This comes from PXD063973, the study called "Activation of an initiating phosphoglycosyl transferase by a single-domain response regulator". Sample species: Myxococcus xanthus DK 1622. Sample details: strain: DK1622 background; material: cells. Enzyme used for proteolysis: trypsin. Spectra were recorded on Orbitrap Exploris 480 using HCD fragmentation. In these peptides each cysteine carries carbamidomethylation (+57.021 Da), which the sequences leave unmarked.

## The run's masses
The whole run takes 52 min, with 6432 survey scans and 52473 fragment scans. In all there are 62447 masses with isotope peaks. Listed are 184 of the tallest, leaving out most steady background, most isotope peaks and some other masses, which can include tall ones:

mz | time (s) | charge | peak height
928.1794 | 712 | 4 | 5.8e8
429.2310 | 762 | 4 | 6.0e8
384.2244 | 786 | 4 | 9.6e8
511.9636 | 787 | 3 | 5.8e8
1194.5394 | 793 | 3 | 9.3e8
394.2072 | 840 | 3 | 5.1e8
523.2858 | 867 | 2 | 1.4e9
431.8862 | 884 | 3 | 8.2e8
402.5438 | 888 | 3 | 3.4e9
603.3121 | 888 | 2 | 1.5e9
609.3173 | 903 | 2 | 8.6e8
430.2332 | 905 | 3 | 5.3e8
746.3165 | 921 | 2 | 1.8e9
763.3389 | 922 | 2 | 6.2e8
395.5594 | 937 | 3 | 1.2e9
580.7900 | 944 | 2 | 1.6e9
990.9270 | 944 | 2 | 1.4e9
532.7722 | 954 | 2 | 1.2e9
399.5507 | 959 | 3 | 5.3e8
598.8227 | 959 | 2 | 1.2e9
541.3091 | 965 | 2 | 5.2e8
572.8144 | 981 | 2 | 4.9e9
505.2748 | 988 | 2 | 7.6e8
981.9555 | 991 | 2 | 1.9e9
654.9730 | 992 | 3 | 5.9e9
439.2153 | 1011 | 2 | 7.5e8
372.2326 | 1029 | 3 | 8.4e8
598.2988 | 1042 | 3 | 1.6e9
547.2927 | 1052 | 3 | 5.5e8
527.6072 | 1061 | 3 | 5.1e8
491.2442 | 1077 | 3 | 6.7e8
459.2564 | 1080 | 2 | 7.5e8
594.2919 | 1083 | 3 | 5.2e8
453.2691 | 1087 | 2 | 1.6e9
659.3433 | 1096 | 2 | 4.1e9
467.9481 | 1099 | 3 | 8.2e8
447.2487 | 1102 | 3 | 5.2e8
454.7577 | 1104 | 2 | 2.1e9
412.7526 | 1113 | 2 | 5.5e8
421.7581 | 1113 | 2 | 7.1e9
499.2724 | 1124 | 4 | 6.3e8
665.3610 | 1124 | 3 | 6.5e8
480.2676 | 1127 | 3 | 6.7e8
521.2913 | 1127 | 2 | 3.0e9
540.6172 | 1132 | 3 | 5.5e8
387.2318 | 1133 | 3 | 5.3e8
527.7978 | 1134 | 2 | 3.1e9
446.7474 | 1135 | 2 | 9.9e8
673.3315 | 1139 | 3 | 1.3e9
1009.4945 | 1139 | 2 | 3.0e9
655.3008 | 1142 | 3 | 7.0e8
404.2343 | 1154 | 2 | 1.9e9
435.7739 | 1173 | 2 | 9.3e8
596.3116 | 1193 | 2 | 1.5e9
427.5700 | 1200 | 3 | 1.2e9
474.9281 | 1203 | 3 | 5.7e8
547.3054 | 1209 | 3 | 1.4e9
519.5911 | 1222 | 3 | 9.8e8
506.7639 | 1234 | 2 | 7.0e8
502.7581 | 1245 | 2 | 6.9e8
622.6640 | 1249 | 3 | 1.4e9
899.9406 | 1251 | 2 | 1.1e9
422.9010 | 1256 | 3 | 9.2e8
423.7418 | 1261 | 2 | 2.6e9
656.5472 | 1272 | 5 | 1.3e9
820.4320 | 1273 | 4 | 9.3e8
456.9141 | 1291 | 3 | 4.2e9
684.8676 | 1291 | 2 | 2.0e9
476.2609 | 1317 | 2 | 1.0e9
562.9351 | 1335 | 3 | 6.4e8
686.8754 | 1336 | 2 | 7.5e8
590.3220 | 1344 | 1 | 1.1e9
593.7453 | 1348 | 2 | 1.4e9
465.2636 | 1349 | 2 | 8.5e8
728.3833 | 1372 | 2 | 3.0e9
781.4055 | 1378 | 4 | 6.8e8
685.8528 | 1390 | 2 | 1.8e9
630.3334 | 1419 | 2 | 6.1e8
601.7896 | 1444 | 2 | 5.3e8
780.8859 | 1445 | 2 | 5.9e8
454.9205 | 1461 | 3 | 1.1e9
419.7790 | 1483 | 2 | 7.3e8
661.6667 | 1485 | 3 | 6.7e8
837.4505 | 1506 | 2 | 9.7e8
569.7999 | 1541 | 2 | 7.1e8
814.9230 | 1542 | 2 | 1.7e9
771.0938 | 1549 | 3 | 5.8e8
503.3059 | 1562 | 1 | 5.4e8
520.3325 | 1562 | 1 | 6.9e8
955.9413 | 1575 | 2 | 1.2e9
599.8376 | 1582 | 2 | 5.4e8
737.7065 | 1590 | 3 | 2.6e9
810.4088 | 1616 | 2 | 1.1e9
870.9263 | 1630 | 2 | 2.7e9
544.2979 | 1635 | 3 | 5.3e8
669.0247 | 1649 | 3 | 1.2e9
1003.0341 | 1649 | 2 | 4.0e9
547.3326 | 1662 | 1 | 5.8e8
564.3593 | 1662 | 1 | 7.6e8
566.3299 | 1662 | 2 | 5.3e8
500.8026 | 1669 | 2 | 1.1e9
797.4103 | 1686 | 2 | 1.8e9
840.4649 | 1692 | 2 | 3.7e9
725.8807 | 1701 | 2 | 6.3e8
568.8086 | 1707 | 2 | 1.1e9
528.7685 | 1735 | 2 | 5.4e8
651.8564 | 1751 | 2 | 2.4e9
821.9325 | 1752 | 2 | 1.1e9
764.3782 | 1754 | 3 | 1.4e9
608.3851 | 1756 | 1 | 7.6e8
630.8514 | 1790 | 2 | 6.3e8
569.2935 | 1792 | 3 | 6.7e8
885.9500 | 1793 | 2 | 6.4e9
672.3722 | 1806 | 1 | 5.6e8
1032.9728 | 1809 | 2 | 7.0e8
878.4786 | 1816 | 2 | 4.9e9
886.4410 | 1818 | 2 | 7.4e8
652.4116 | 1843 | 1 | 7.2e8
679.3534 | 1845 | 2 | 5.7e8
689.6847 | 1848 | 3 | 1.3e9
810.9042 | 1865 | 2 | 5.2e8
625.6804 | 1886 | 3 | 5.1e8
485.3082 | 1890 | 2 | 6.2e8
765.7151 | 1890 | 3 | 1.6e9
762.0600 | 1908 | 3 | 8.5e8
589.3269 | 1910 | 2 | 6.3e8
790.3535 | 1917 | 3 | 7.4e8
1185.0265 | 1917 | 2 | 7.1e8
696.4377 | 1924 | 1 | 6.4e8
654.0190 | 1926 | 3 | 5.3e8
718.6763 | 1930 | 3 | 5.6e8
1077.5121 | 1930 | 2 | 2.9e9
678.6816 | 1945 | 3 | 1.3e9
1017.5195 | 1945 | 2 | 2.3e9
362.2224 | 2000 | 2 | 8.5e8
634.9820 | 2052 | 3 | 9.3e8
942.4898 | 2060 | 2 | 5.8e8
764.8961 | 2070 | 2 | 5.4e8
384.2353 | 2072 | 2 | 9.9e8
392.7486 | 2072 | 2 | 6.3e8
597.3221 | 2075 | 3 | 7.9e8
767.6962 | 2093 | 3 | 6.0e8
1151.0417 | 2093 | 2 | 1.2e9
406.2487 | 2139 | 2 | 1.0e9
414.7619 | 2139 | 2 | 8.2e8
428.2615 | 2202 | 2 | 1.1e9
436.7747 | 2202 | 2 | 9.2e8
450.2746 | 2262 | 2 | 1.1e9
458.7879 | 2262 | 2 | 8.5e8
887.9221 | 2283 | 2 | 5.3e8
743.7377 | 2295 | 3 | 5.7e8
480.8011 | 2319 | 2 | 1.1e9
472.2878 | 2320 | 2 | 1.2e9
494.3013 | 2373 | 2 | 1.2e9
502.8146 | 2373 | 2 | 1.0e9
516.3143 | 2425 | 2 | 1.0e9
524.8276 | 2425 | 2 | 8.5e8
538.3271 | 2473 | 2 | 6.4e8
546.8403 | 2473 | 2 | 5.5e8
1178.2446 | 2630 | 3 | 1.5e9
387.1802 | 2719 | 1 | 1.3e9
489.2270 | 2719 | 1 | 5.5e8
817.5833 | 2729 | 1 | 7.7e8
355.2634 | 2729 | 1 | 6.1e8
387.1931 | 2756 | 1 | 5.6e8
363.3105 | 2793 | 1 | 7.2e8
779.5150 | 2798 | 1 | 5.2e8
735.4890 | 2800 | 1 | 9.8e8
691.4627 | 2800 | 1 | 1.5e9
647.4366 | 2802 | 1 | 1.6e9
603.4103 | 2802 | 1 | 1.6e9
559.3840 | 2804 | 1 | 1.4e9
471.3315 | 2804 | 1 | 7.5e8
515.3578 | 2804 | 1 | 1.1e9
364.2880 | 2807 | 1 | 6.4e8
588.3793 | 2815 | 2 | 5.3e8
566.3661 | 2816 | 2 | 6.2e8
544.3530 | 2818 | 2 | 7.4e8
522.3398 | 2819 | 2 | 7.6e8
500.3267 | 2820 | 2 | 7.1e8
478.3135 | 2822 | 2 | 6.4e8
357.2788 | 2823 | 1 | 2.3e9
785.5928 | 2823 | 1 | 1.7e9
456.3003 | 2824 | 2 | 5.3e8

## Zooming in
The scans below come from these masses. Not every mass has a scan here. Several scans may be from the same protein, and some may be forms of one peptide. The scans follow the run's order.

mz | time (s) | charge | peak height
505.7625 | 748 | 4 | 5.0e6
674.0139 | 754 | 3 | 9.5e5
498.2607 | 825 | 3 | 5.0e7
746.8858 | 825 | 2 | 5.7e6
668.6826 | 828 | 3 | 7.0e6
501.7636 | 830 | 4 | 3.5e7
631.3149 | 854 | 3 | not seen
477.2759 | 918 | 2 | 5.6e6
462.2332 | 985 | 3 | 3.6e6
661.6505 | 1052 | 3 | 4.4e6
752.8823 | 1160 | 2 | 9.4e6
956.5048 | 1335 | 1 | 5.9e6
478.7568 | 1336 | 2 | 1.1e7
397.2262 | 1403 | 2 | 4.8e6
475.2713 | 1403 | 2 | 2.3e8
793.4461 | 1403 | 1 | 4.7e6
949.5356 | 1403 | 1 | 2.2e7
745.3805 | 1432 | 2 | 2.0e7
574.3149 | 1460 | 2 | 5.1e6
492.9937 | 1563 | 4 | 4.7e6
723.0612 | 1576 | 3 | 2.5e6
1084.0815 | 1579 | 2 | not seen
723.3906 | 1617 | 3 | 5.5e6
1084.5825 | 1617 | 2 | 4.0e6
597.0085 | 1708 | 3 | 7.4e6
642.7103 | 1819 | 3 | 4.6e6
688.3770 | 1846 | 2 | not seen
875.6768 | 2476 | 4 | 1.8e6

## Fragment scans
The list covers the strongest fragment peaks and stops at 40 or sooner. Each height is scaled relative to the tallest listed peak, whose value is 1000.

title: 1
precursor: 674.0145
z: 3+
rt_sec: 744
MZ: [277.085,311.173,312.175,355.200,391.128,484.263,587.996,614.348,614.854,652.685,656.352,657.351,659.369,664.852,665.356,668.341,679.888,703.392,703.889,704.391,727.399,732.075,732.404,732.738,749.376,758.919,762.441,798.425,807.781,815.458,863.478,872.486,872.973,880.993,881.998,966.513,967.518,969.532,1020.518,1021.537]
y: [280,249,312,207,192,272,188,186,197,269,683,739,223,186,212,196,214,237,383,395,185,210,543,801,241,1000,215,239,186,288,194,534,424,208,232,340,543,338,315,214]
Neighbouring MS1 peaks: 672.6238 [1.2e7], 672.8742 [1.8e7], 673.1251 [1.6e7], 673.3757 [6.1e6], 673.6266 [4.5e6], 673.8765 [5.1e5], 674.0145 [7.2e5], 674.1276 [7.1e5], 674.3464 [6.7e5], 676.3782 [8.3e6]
Candidates, best first:
#1 M[Oxidation]ENLGTAGARPPPPPGGEKK (low, 60%)
Peaks accounted for:
mz,ion
758.919,y16++
872.486,y18++
815.458,y17++
277.085,b2
652.685,prec-CH4SO+++
679.888,y14++
668.341,prec-NH3+++
863.478,y18-H2O++
391.128,b3

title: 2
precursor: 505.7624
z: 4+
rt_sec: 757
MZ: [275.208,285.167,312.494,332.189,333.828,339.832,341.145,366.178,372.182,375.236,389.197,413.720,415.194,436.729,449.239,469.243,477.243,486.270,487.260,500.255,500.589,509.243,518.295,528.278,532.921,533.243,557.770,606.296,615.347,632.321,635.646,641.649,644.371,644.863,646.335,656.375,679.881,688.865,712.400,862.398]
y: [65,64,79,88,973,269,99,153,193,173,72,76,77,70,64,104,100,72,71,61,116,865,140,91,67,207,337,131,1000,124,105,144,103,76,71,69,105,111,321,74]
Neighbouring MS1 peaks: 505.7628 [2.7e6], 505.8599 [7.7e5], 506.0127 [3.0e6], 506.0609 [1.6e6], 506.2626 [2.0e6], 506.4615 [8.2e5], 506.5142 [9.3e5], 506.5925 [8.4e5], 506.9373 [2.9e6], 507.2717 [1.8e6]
Candidates, best first:
#1 M[Oxidation]ENLGTAGARPPPPPGGEKK (high, 90%)
Peaks accounted for:
mz,ion
615.347,y6
509.243,b10++
557.770,b11++
712.400,y7
518.295,y5
606.296,b12++
679.881,y14++
469.243,internal PGGEK
341.145,internal PGGE
486.270,internal PPPPP
275.208,y2
285.167,internal GAR

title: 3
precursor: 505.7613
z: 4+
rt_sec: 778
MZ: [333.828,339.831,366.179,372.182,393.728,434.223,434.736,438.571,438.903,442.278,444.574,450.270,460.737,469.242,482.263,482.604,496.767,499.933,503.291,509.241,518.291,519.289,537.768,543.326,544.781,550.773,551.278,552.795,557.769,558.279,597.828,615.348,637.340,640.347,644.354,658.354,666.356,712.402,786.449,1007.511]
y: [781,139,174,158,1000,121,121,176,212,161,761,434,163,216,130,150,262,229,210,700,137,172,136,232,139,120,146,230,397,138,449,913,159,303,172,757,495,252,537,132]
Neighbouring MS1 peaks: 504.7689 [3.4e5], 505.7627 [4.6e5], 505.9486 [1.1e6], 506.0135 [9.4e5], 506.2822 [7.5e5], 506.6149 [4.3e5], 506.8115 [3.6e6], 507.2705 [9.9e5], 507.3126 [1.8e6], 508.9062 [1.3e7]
Same precursor as scan 2 and at about the same time. Recurring here: scan 2's b10++, b11++, y5, y6 and y7.
Candidates, best first:
#1 M[Oxidation]ENLGTAGARPPPPPGGEKK (high, 90%)
Peaks accounted for:
mz,ion
615.348,y6
509.241,b10++
557.769,b11++
712.402,y7
469.242,internal PGGEK
644.354,y13++
518.291,y5

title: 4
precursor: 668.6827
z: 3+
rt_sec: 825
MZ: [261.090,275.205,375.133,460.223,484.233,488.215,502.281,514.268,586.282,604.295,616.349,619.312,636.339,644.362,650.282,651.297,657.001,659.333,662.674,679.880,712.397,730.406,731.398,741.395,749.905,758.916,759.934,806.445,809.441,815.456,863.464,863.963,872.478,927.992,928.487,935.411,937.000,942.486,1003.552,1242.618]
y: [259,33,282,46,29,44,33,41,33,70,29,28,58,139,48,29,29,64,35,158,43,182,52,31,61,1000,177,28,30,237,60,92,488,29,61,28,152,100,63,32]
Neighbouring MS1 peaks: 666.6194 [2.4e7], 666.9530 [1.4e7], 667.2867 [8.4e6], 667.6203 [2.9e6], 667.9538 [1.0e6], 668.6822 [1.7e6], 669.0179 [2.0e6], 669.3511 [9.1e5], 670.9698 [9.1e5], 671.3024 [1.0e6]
Compared with scan 2, the neutral mass is about 15.99 Da lighter. Shared peaks include that scan's y2, y7 and y14++.
Candidates, best first:
#1 MENLGTAGARPPPPPGGEKK (very high, 99%)
Peaks accounted for:
mz,ion
758.916,y16++
872.478,y18++
375.133,b3
261.090,b2
815.456,y17++
730.406,y15++
679.880,y14++
937.000,y19++
644.362,y13++
863.963,y18-NH3++
1003.552,y10
928.487,y19-NH3++
749.905,y16-H2O++
460.223,a4
488.215,b4
712.397,y7
662.674,prec-H2O+++
275.205,y2
502.281,y10++
927.992,y19-H2O++
806.445,y17-H2O++

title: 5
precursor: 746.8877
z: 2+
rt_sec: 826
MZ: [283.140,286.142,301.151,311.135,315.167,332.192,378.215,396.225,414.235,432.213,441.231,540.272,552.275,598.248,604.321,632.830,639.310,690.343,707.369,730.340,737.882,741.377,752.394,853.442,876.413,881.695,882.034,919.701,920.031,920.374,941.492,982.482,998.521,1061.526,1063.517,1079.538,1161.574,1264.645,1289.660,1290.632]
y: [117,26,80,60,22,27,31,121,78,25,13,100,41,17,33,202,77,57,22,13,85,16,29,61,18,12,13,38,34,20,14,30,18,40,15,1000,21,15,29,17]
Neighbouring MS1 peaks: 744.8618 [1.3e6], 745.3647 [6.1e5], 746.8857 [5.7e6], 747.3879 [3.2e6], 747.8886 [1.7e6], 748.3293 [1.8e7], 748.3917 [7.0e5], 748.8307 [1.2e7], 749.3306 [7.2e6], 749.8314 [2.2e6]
Candidates, best first:
#1 LDGKPETLSGYQGK (very high, 99%)
Peaks accounted for:
mz,ion
1079.538,y10
632.830,y12++
396.225,b4-H2O
540.272,y10++
737.882,prec-H2O++
301.151,internal DGK
414.235,b4
639.310,y6
853.442,y8
690.343,y13++
552.275,y5
1061.526,y10-H2O
604.321,y11++
982.482,y9
752.394,y7
332.192,y3
286.142,b3
315.167,y3-NH3
1161.574,b11
998.521,b10
741.377,b7
1264.645,y12
941.492,b9
441.231,internal PETL

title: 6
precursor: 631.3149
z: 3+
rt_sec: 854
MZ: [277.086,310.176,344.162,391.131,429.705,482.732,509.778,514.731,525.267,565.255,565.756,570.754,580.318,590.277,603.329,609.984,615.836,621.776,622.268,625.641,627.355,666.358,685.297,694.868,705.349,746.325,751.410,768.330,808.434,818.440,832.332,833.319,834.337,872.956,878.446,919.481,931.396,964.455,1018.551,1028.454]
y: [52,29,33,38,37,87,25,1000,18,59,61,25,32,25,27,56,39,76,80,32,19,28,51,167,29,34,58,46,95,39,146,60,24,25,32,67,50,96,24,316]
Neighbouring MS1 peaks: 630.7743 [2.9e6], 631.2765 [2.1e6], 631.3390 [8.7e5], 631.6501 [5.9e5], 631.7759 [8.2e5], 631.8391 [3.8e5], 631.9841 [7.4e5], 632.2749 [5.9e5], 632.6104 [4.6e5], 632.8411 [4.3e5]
Candidates, best first:
#1 M[Oxidation]ENLGTAGARPPPPPGGEK (high, 90%)
Peaks accounted for:
mz,ion
694.868,y15++
808.434,y17++
751.410,y16++
609.984,prec-CH4SO+++
277.086,b2
615.836,y13++
391.131,b3
580.318,y12++
625.641,prec-NH3+++
666.358,y14++
872.956,y18++
Apparently also in the isolation window: MTPVM[Oxidation]CGSAYK, 2+, precursor 630.77. Ions: y2 310.176, y5 525.267, y6 685.297, y7 832.332, y9 1028.454

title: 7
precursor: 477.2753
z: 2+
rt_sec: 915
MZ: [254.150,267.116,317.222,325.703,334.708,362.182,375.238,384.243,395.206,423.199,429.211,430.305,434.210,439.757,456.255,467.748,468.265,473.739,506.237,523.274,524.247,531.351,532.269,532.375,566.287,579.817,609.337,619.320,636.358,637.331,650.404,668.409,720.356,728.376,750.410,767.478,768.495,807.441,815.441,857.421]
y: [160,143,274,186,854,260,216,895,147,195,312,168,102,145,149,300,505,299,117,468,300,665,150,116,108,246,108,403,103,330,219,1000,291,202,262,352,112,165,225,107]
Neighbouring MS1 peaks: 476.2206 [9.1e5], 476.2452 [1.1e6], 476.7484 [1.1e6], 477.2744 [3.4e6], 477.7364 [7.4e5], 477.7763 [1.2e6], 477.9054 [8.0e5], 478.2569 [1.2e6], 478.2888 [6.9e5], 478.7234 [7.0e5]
Candidates, best first:
#1 GEVHTLLGK (very high, 99%)
Peaks accounted for:
mz,ion
668.409,y6
384.243,y7++
334.708,y6++
531.351,y5
468.265,prec-H2O++
619.320,b6-H2O
767.478,y7
637.331,b6
524.247,b5
317.222,y3
750.410,b7
650.404,y6-H2O
375.238,y7-H2O++
423.199,b4
325.703,y6-H2O++
430.305,y4
807.441,b8
395.206,a4
439.757,y8-H2O++
506.237,b5-H2O
609.337,a6

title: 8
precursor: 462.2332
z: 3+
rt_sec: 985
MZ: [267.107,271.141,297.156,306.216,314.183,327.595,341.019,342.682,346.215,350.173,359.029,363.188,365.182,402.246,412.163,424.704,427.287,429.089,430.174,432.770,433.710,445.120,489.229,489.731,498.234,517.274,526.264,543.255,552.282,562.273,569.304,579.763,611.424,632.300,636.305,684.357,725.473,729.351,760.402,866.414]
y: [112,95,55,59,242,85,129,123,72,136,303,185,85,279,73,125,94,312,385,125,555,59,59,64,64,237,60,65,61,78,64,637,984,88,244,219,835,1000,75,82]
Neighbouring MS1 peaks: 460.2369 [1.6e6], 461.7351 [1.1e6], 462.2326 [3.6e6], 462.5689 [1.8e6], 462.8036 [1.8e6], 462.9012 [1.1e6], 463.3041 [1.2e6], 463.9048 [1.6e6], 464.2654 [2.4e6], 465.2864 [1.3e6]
Candidates, best first:
#1 LIYEHPDN[Deamidated]GGLR (very high, 99%)
Peaks accounted for:
mz,ion
729.351,y7
579.763,y10++
433.710,y8++
430.174,internal YEH
402.246,y4
636.305,y11++
517.274,y5
424.704,y8-H2O++
267.107,internal EH
632.300,y6
365.182,y7++
866.414,y8
412.163,internal YEH-H2O
543.255,internal IYEH
498.234,y9++
489.731,y9-H2O++ 13C
489.229,y9-H2O++

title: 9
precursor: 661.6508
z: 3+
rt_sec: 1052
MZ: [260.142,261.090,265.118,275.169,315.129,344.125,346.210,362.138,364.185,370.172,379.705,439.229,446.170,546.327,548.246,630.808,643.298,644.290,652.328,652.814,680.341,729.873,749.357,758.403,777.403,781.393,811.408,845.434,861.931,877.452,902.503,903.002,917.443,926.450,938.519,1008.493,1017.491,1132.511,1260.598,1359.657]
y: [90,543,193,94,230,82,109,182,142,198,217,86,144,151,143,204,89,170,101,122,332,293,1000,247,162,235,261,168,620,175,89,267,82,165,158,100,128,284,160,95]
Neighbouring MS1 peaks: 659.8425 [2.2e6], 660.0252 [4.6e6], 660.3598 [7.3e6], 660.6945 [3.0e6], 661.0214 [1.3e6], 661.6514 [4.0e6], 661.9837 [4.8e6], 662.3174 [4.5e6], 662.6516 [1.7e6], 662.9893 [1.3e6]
Candidates, best first:
#1 METYVVKDGDSPDSIAQK (very high, 99%)
Peaks accounted for:
mz,ion
861.931,y16++
261.090,b2
680.341,y13++
729.873,y14++
1132.511,y11
811.408,y15++
758.403,y7
379.705,y7++
630.808,y12++
265.118,internal TY
362.138,b3
845.434,y8
926.450,y17++
1260.598,y12
546.327,y5
364.185,internal TYV
1017.491,y10
346.210,y3
275.169,y2
344.125,b3-H2O
917.443,y17-H2O++

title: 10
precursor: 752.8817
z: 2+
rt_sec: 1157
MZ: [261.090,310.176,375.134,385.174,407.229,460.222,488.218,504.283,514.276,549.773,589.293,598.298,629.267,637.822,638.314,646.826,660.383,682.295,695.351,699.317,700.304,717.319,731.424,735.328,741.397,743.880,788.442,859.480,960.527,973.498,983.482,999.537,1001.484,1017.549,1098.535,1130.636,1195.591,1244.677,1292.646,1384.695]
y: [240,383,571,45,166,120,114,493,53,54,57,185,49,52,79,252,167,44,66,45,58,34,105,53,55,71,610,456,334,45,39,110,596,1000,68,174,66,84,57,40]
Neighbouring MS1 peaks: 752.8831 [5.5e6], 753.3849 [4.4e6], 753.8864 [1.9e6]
Compared with scan 4, the neutral mass is about 499.28 Da lighter. Shared peaks include that scan's b2, b3 and b4. Moved by the same mass: scan 4's y10 to 504.283 (y5 here).
Candidates, best first:
#1 MENLGTAGARPPPPP (very high, 99%)
Peaks accounted for:
mz,ion
1017.549,y11
788.442,y8
1001.484,b10
375.134,b3
504.283,y5
859.480,y9
310.176,y3
960.527,y10
646.826,b13++
261.090,b2
598.298,b12++
1130.636,y12
660.383,y6
407.229,y4
460.222,a4
488.218,b4
999.537,y11-H2O
731.424,y7
1244.677,y13
638.314,b13-NH3++
743.880,prec-H2O++
1098.535,b11
695.351,b14++
1195.591,b12
700.304,b7-NH3
589.293,b12-H2O++
1292.646,b13
549.773,b11++
637.822,b13-H2O++
629.267,b6-NH3
699.317,b7-H2O
983.482,b10-H2O
717.319,b7

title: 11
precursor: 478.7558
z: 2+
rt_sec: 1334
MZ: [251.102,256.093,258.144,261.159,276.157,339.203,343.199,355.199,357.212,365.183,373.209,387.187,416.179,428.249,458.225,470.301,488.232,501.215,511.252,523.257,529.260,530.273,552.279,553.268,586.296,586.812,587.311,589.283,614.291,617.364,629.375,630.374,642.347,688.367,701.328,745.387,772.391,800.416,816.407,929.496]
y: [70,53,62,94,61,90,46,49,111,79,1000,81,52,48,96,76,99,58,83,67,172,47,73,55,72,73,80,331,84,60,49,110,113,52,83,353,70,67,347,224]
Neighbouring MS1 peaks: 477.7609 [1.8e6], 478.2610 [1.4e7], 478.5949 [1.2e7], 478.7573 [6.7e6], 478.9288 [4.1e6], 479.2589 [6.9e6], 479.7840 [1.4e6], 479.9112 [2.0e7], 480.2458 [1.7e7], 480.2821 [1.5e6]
Candidates, best first:
#1 AAIDSALAQP (high, 90%)
Peaks accounted for:
mz,ion
529.260,b6
642.347,b7
458.225,b5
511.252,b6-H2O
428.249,y4

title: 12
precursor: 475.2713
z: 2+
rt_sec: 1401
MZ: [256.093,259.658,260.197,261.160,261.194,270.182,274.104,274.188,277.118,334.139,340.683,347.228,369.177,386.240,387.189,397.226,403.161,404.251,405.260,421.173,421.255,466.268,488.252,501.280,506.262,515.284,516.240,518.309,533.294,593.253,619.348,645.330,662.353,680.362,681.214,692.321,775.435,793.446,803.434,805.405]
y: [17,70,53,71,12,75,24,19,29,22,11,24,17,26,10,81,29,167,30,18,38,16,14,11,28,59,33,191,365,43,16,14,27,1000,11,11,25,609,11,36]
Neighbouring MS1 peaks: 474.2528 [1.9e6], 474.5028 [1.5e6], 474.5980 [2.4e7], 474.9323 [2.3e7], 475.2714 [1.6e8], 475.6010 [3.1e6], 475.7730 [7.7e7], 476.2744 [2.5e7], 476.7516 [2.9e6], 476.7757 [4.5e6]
Candidates, best first:
#1 GVIFEGSLK (very high, 99%)
Peaks accounted for:
mz,ion
680.362,y6
793.446,y7
533.294,y5
404.251,y4
397.226,y7++
270.182,b3
261.160,internal IF
515.284,y5-H2O
260.197,y2
277.118,internal FE
662.353,y6-H2O
386.240,y4-H2O
775.435,y7-H2O
347.228,y3
274.104,internal EGS
334.139,internal FEG
421.173,internal FEGS
256.093,internal EGS-H2O
466.268,prec-H2O++
340.683,y6++
803.434,b8
387.189,internal EGSL
Apparently also in the isolation window: LVKDYGEVPFVR, 3+, precursor 474.60. Ions: y2 274.188, y3 421.255, y4 518.309, b5 619.348, b7 805.405

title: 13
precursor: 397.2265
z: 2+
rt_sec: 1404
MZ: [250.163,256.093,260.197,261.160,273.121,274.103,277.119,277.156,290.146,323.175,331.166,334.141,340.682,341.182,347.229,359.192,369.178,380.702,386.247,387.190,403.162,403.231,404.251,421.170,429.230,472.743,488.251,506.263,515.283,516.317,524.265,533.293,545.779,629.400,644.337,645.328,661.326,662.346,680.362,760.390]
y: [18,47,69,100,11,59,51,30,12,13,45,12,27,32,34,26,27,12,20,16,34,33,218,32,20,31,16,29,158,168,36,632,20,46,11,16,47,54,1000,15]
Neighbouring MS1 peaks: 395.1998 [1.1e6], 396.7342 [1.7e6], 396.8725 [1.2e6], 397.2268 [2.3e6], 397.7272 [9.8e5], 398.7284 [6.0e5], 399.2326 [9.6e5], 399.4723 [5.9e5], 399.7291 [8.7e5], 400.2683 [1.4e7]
Against scan 12, the neutral mass is about 156.09 Da lighter. The two peak together, so the shorter may have broken off the longer in the ion source. Recurring here: that scan's y2, y3, y4, y5, y6 and y6++.
Candidates, best first:
#1 IFEGSLK (very high, 99%)
Peaks accounted for:
mz,ion
680.362,y6
533.293,y5
404.251,y4
515.283,y5-H2O
261.160,b2
260.197,y2
274.103,internal EGS
662.346,y6-H2O
277.119,internal FE
256.093,internal EGS-H2O
347.229,y3
421.170,internal FEGS
340.682,y6++
387.190,internal EGSL
334.141,internal FEG

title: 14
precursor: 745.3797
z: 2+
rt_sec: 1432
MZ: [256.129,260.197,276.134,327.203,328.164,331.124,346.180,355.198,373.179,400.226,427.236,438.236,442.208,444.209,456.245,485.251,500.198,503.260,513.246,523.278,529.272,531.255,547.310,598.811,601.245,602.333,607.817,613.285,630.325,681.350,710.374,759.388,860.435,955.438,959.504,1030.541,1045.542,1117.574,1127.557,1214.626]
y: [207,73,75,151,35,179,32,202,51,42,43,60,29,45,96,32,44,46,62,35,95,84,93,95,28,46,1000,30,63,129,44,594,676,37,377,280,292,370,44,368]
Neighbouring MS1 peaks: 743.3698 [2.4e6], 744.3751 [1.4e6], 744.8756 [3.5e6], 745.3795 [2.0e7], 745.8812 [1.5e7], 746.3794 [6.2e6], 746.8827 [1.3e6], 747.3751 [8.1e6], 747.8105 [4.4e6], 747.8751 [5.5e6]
Candidates, best first:
#1 AGFPSAVTPDSAELK (very high, 99%)
Peaks accounted for:
mz,ion
607.817,y12++
860.435,y8
759.388,y7
959.504,y9
1117.574,y11
1214.626,y12
1030.541,y10
256.129,internal PSA
355.198,internal PSAV
681.350,y13++
456.245,internal PSAVT
598.811,y12-H2O++
547.310,y5
531.255,b6
276.134,b3
260.197,y2
630.325,b7
513.246,b6-H2O
602.333,a7
503.260,a6
500.198,internal PDSAE
613.285,internal PDSAEL
442.208,b5-H2O

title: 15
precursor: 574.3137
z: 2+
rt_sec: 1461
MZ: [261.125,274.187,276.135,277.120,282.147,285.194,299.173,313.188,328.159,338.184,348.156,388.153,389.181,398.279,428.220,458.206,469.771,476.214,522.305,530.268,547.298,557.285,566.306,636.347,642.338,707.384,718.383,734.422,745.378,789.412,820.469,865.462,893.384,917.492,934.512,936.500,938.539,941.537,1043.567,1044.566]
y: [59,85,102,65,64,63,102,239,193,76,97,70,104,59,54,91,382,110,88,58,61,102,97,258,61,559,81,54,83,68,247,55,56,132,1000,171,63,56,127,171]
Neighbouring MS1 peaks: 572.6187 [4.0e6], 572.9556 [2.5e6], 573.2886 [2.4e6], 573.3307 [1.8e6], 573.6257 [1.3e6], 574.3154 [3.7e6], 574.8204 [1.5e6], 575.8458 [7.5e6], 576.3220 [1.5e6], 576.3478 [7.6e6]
Candidates, best first:
#1 NVNLANALYR (very high, 99%)
Peaks accounted for:
mz,ion
934.512,y8
707.384,y6
636.347,y5
820.469,y7
328.159,b3
917.492,y8-NH3
299.173,internal NLA
522.305,y4
338.184,y2

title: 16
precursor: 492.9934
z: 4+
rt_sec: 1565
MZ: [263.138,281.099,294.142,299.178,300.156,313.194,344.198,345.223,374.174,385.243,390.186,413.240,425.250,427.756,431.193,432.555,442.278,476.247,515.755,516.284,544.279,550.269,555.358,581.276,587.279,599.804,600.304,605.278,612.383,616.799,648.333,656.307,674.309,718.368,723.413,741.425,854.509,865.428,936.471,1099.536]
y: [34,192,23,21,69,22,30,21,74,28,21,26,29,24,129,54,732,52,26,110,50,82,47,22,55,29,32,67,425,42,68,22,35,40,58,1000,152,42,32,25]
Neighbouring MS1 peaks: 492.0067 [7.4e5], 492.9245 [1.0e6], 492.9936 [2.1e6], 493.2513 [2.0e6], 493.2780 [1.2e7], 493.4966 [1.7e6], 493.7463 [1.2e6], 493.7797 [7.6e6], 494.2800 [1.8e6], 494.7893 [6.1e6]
Candidates, best first:
#1 TKGDGQSPVYAFLSQHHP (high, 90%)
Peaks accounted for:
mz,ion
550.269,y9++
648.333,y11++
605.278,y5
587.279,b6
432.555,y11+++
865.428,y7
718.368,y6
674.309,b7
936.471,y8
600.304,y10++ 13C
599.804,y10++
1099.536,y9
294.142,b6++
656.307,b7-H2O
390.186,y3

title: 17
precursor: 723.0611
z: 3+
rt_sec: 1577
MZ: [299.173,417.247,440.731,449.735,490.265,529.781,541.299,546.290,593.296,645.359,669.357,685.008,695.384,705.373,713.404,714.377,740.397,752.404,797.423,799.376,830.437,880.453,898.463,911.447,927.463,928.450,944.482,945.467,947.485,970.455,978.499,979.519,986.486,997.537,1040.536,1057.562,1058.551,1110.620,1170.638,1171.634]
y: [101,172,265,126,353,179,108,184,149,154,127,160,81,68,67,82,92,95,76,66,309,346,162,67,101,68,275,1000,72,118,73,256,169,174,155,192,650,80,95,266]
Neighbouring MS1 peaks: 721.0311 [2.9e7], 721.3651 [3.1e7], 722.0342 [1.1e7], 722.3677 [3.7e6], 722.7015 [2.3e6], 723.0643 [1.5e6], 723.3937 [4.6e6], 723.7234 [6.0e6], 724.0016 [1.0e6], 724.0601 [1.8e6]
Candidates, best first:
#1 VQAEIQAGTVIINGQVEGNVK (very high, 99%)
Peaks accounted for:
mz,ion
880.453,b9-H2O
830.437,y8
944.482,y9
979.519,b10-H2O
1057.562,y10
546.290,y5
997.537,b10
417.247,y4
898.463,b9
1040.536,y10-NH3
645.359,y6
669.357,b6
541.299,b5
299.173,b3
927.463,y9-NH3
1170.638,y11
740.397,b7
1110.620,b11
797.423,b8

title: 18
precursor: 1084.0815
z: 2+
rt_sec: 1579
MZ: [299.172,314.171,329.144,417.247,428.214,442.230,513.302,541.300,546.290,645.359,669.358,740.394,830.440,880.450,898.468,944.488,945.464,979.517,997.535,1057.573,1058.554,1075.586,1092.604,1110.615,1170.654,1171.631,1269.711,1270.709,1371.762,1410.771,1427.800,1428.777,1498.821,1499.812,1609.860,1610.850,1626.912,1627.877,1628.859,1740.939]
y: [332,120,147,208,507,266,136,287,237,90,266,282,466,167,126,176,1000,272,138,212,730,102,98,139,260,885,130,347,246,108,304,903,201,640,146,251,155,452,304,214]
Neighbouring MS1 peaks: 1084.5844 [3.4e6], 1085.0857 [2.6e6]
Same neutral mass as scan 17, in a different charge state and at about the same time. Recurring here: scan 17's b11, y4, y5, y6, y8, y9, y10 and y11.
Candidates, best first:
#1 VQAEIQAGTVIINGQVEGNVK (high, 90%)
Peaks accounted for:
mz,ion
428.214,b4
830.440,y8
299.172,b3
1427.800,y14
541.300,b5
740.394,b7
979.517,b10-H2O
669.358,b6
442.230,internal QAEI
1170.654,y11
1610.850,y16-NH3 13C
546.290,y5
1057.573,y10
417.247,y4
1498.821,y15
944.488,y9
880.450,b9-H2O
1626.912,y16
1609.860,y16-NH3
1110.615,b11
997.535,b10
513.302,a5
1269.711,y12
898.468,b9
314.171,internal AEI
1410.771,y14-NH3
1075.586,prec-NH3++
1092.604,b11-H2O
645.359,y6

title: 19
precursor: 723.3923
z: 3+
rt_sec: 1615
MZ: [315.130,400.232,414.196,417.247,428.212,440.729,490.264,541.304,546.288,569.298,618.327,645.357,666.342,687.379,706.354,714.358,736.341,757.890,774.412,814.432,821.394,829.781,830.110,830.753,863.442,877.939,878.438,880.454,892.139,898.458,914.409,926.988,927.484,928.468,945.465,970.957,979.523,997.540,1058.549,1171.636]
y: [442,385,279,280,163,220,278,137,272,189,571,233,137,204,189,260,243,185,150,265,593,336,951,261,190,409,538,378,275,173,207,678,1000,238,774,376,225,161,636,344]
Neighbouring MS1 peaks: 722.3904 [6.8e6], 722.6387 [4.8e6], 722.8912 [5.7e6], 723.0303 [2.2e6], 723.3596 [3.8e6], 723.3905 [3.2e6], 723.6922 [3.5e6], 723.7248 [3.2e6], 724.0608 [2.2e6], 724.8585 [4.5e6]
Against scan 17, the neutral mass is about 0.99 Da heavier. Shared peaks include scan 17's b5, b9, b10, y4, y5 and y6. Shifted by that mass: scan 17's y9 to 945.465, y10 to 1058.549, y11 to 1171.636.
Candidates, best first:
#1 VQAEIQAGTVIIN[Deamidated]GQVEGNVK (high, 85%)
#2 VQAEIQAGTVIINGQ[Deamidated]VEGNVK (very low, 5%)
The peaks do not settle the modification site.
Peaks accounted for under the best match:
mz,ion
927.484,y18-NH3++ 13C
945.465,y9
926.988,y18-NH3++
1058.549,y10
880.454,b9-H2O
1171.636,y11
417.247,y4
414.196,internal IN[Deamidated]GQ
546.288,y5
814.432,y16++
645.357,y6
979.523,b10-H2O
898.458,b9
428.212,b4
997.540,b10
541.304,b5

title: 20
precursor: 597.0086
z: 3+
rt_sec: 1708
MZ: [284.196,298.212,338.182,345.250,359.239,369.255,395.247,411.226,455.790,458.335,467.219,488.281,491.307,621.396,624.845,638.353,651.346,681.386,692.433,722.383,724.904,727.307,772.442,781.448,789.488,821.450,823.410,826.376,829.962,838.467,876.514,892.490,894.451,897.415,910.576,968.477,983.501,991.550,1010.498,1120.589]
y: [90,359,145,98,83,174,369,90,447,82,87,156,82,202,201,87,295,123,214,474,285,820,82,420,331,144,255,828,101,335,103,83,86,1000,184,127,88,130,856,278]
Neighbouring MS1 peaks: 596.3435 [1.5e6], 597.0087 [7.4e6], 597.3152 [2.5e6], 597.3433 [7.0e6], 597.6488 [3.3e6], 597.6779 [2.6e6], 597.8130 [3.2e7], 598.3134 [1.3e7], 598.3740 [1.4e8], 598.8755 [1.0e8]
Candidates, best first:
#1 LNLSLKEDSPAYLVVK (very high, 99%)
Peaks accounted for:
mz,ion
781.448,y14++
395.247,y7++
838.467,y15++
789.488,y7
724.904,y13++
1120.589,y10
692.433,y6
621.396,y5
624.845,y11++
991.550,y9
681.386,y12++
876.514,y8
829.962,y15-NH3++
345.250,y3
411.226,b4-NH3
983.501,b9-NH3
458.335,y4
772.442,y14-H2O++
Apparently also in the isolation window: AILAVMEEYR, 2+, precursor 597.81. Ions: b3 298.212, y2 338.182, y5 727.307, y6 826.376, y7 897.415, y8 1010.498

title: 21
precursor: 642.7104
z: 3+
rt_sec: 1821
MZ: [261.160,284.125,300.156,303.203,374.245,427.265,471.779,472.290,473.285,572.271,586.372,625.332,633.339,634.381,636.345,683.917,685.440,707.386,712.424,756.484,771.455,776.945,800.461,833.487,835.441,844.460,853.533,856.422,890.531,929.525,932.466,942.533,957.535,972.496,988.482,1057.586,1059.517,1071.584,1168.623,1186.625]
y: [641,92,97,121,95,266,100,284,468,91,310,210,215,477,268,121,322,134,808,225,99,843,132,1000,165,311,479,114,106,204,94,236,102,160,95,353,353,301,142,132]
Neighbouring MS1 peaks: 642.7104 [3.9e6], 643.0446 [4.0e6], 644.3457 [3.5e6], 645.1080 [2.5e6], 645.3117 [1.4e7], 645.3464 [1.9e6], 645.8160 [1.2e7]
Candidates, best first:
#1 FLLEGVGTARPQVAALVGK (high, 90%)
Peaks accounted for:
mz,ion
833.487,y17++
776.945,y16++
712.424,y15++
261.160,b2
634.381,y13++
303.203,y3
683.917,y14++
300.156,internal LEG
374.245,b3

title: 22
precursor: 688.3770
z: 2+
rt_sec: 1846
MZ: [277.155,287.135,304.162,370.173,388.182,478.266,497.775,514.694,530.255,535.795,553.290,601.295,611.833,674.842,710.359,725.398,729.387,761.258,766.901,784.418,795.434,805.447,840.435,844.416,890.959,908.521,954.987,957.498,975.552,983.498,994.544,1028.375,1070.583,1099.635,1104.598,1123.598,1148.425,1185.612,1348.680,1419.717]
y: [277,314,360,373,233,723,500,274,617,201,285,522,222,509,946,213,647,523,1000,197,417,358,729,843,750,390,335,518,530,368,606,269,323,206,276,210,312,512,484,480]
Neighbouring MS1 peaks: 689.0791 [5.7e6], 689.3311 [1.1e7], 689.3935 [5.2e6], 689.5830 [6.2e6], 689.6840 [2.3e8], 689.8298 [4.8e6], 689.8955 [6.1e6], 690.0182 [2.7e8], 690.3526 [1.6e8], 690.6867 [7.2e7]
Candidates, best first:
#1 SALEGLDVLPAYK (high, 90%)
Peaks accounted for:
mz,ion
478.266,y4
975.552,y9
805.447,y7
553.290,b6-H2O
1104.598,y10

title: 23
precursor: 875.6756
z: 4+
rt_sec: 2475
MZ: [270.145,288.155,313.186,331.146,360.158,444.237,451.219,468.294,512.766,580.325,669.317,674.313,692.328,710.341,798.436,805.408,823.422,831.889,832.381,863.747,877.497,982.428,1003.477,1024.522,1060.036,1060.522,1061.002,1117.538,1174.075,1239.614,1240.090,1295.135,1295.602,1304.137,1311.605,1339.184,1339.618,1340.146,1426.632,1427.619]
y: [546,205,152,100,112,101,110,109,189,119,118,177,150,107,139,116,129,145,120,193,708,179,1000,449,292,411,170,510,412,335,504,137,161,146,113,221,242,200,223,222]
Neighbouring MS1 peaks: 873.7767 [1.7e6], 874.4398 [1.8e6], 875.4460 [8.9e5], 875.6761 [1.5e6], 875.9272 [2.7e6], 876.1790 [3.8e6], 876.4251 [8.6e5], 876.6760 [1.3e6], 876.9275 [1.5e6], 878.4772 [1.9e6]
Candidates, best first: no reliable match
A peptide near this m/z would explain some peaks: SSLYSTAIAQMLDIPVFHVNGDDPEACVHIAK, 4+, precursor 875.43. Ions: b3 288.155, b4 451.219, y4 468.294, b8 823.422, y9 1024.522, y12 1311.605

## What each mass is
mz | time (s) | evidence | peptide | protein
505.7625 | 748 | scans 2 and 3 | M[Oxidation]ENLGTAGARPPPPPGGEKK | Cell shape determination protein CcmA (Q1CVJ5)
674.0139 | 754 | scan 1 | M[Oxidation]ENLGTAGARPPPPPGGEKK (uncertain) | Cell shape determination protein CcmA (Q1CVJ5), if the peptide is right
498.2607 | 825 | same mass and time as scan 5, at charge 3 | LDGKPETLSGYQGK | Glutathione peroxidase (Q1D9R4)
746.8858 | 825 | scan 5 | LDGKPETLSGYQGK | Glutathione peroxidase (Q1D9R4)
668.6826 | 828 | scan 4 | MENLGTAGARPPPPPGGEKK | Cell shape determination protein CcmA (Q1CVJ5)
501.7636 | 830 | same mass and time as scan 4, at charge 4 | MENLGTAGARPPPPPGGEKK | Cell shape determination protein CcmA (Q1CVJ5)
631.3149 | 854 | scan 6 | M[Oxidation]ENLGTAGARPPPPPGGEK | Cell shape determination protein CcmA (Q1CVJ5)
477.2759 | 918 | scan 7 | GEVHTLLGK | Cell shape determination protein CcmA (Q1CVJ5)
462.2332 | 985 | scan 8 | LIYEHPDN[Deamidated]GGLR | Amidohydrolase-related domain-containing protein (Q1D0W2)
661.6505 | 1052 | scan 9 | METYVVKDGDSPDSIAQK | Amidohydrolase-related domain-containing protein (Q1D0W2)
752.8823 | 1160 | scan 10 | MENLGTAGARPPPPP | Cell shape determination protein CcmA (Q1CVJ5)
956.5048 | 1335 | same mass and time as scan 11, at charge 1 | AAIDSALAQP | Glutathione peroxidase (Q1D9R4)
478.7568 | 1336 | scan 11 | AAIDSALAQP | Glutathione peroxidase (Q1D9R4)
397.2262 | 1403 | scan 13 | IFEGSLK | Cell shape determination protein CcmA (Q1CVJ5)
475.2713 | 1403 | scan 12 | GVIFEGSLK | Cell shape determination protein CcmA (Q1CVJ5)
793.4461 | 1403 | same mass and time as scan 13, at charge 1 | IFEGSLK | Cell shape determination protein CcmA (Q1CVJ5)
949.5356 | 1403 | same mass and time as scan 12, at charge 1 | GVIFEGSLK | Cell shape determination protein CcmA (Q1CVJ5)
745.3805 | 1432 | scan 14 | AGFPSAVTPDSAELK | Glutathione peroxidase (Q1D9R4)
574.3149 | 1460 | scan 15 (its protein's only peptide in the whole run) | NVNLANALYR | FlhB/HrpN/YscU/SpaS family protein (Q1D9K2) (rests on one peptide)
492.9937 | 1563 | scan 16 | TKGDGQSPVYAFLSQHHP | Glutathione peroxidase (Q1D9R4)
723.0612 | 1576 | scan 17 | VQAEIQAGTVIINGQVEGNVK | Cell shape determination protein CcmA (Q1CVJ5)
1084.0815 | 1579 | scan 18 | VQAEIQAGTVIINGQVEGNVK | Cell shape determination protein CcmA (Q1CVJ5)
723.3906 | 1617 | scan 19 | VQAEIQAGTVIIN[Deamidated]GQVEGNVK (site uncertain) | Cell shape determination protein CcmA (Q1CVJ5)
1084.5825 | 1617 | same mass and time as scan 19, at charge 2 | VQAEIQAGTVIIN[Deamidated]GQVEGNVK (site uncertain) | Cell shape determination protein CcmA (Q1CVJ5)
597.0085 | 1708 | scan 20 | LNLSLKEDSPAYLVVK | Uncharacterized protein (Q1CXJ3)
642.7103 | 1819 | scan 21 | FLLEGVGTARPQVAALVGK | Uncharacterized protein (Q1CXJ3)
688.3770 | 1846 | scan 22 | SALEGLDVLPAYK | Sporulation initiation inhibitor protein (Q1D071)
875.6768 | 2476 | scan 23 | unassigned | -

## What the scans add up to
- Scans 2, 3, 4, 6, 7, 10, 12, 13, 17, 18 and 19: 7 peptides of Cell shape determination protein CcmA (MXAN_7475, Q1CVJ5). These scans cover residues 29-37, 75-95 and 122-150 of its 150 residues. Scan 1 may belong here too.
- Scans 5, 11, 14 and 16: 4 peptides of Glutathione peroxidase (MXAN_2389, Q1D9R4). These scans cover residues 50-63, 136-153 and 172-196 of its 196 residues.
- Scans 8 and 9: 2 peptides of Amidohydrolase-related domain-containing protein (MXAN_5572, Q1D0W2). These scans cover residues 1-18 and 26-37 of its 669 residues.
- Scans 20 and 21: 2 peptides of Uncharacterized protein (MXAN_7516, Q1CXJ3). These scans cover residues 43-61 and 164-179 of its 252 residues.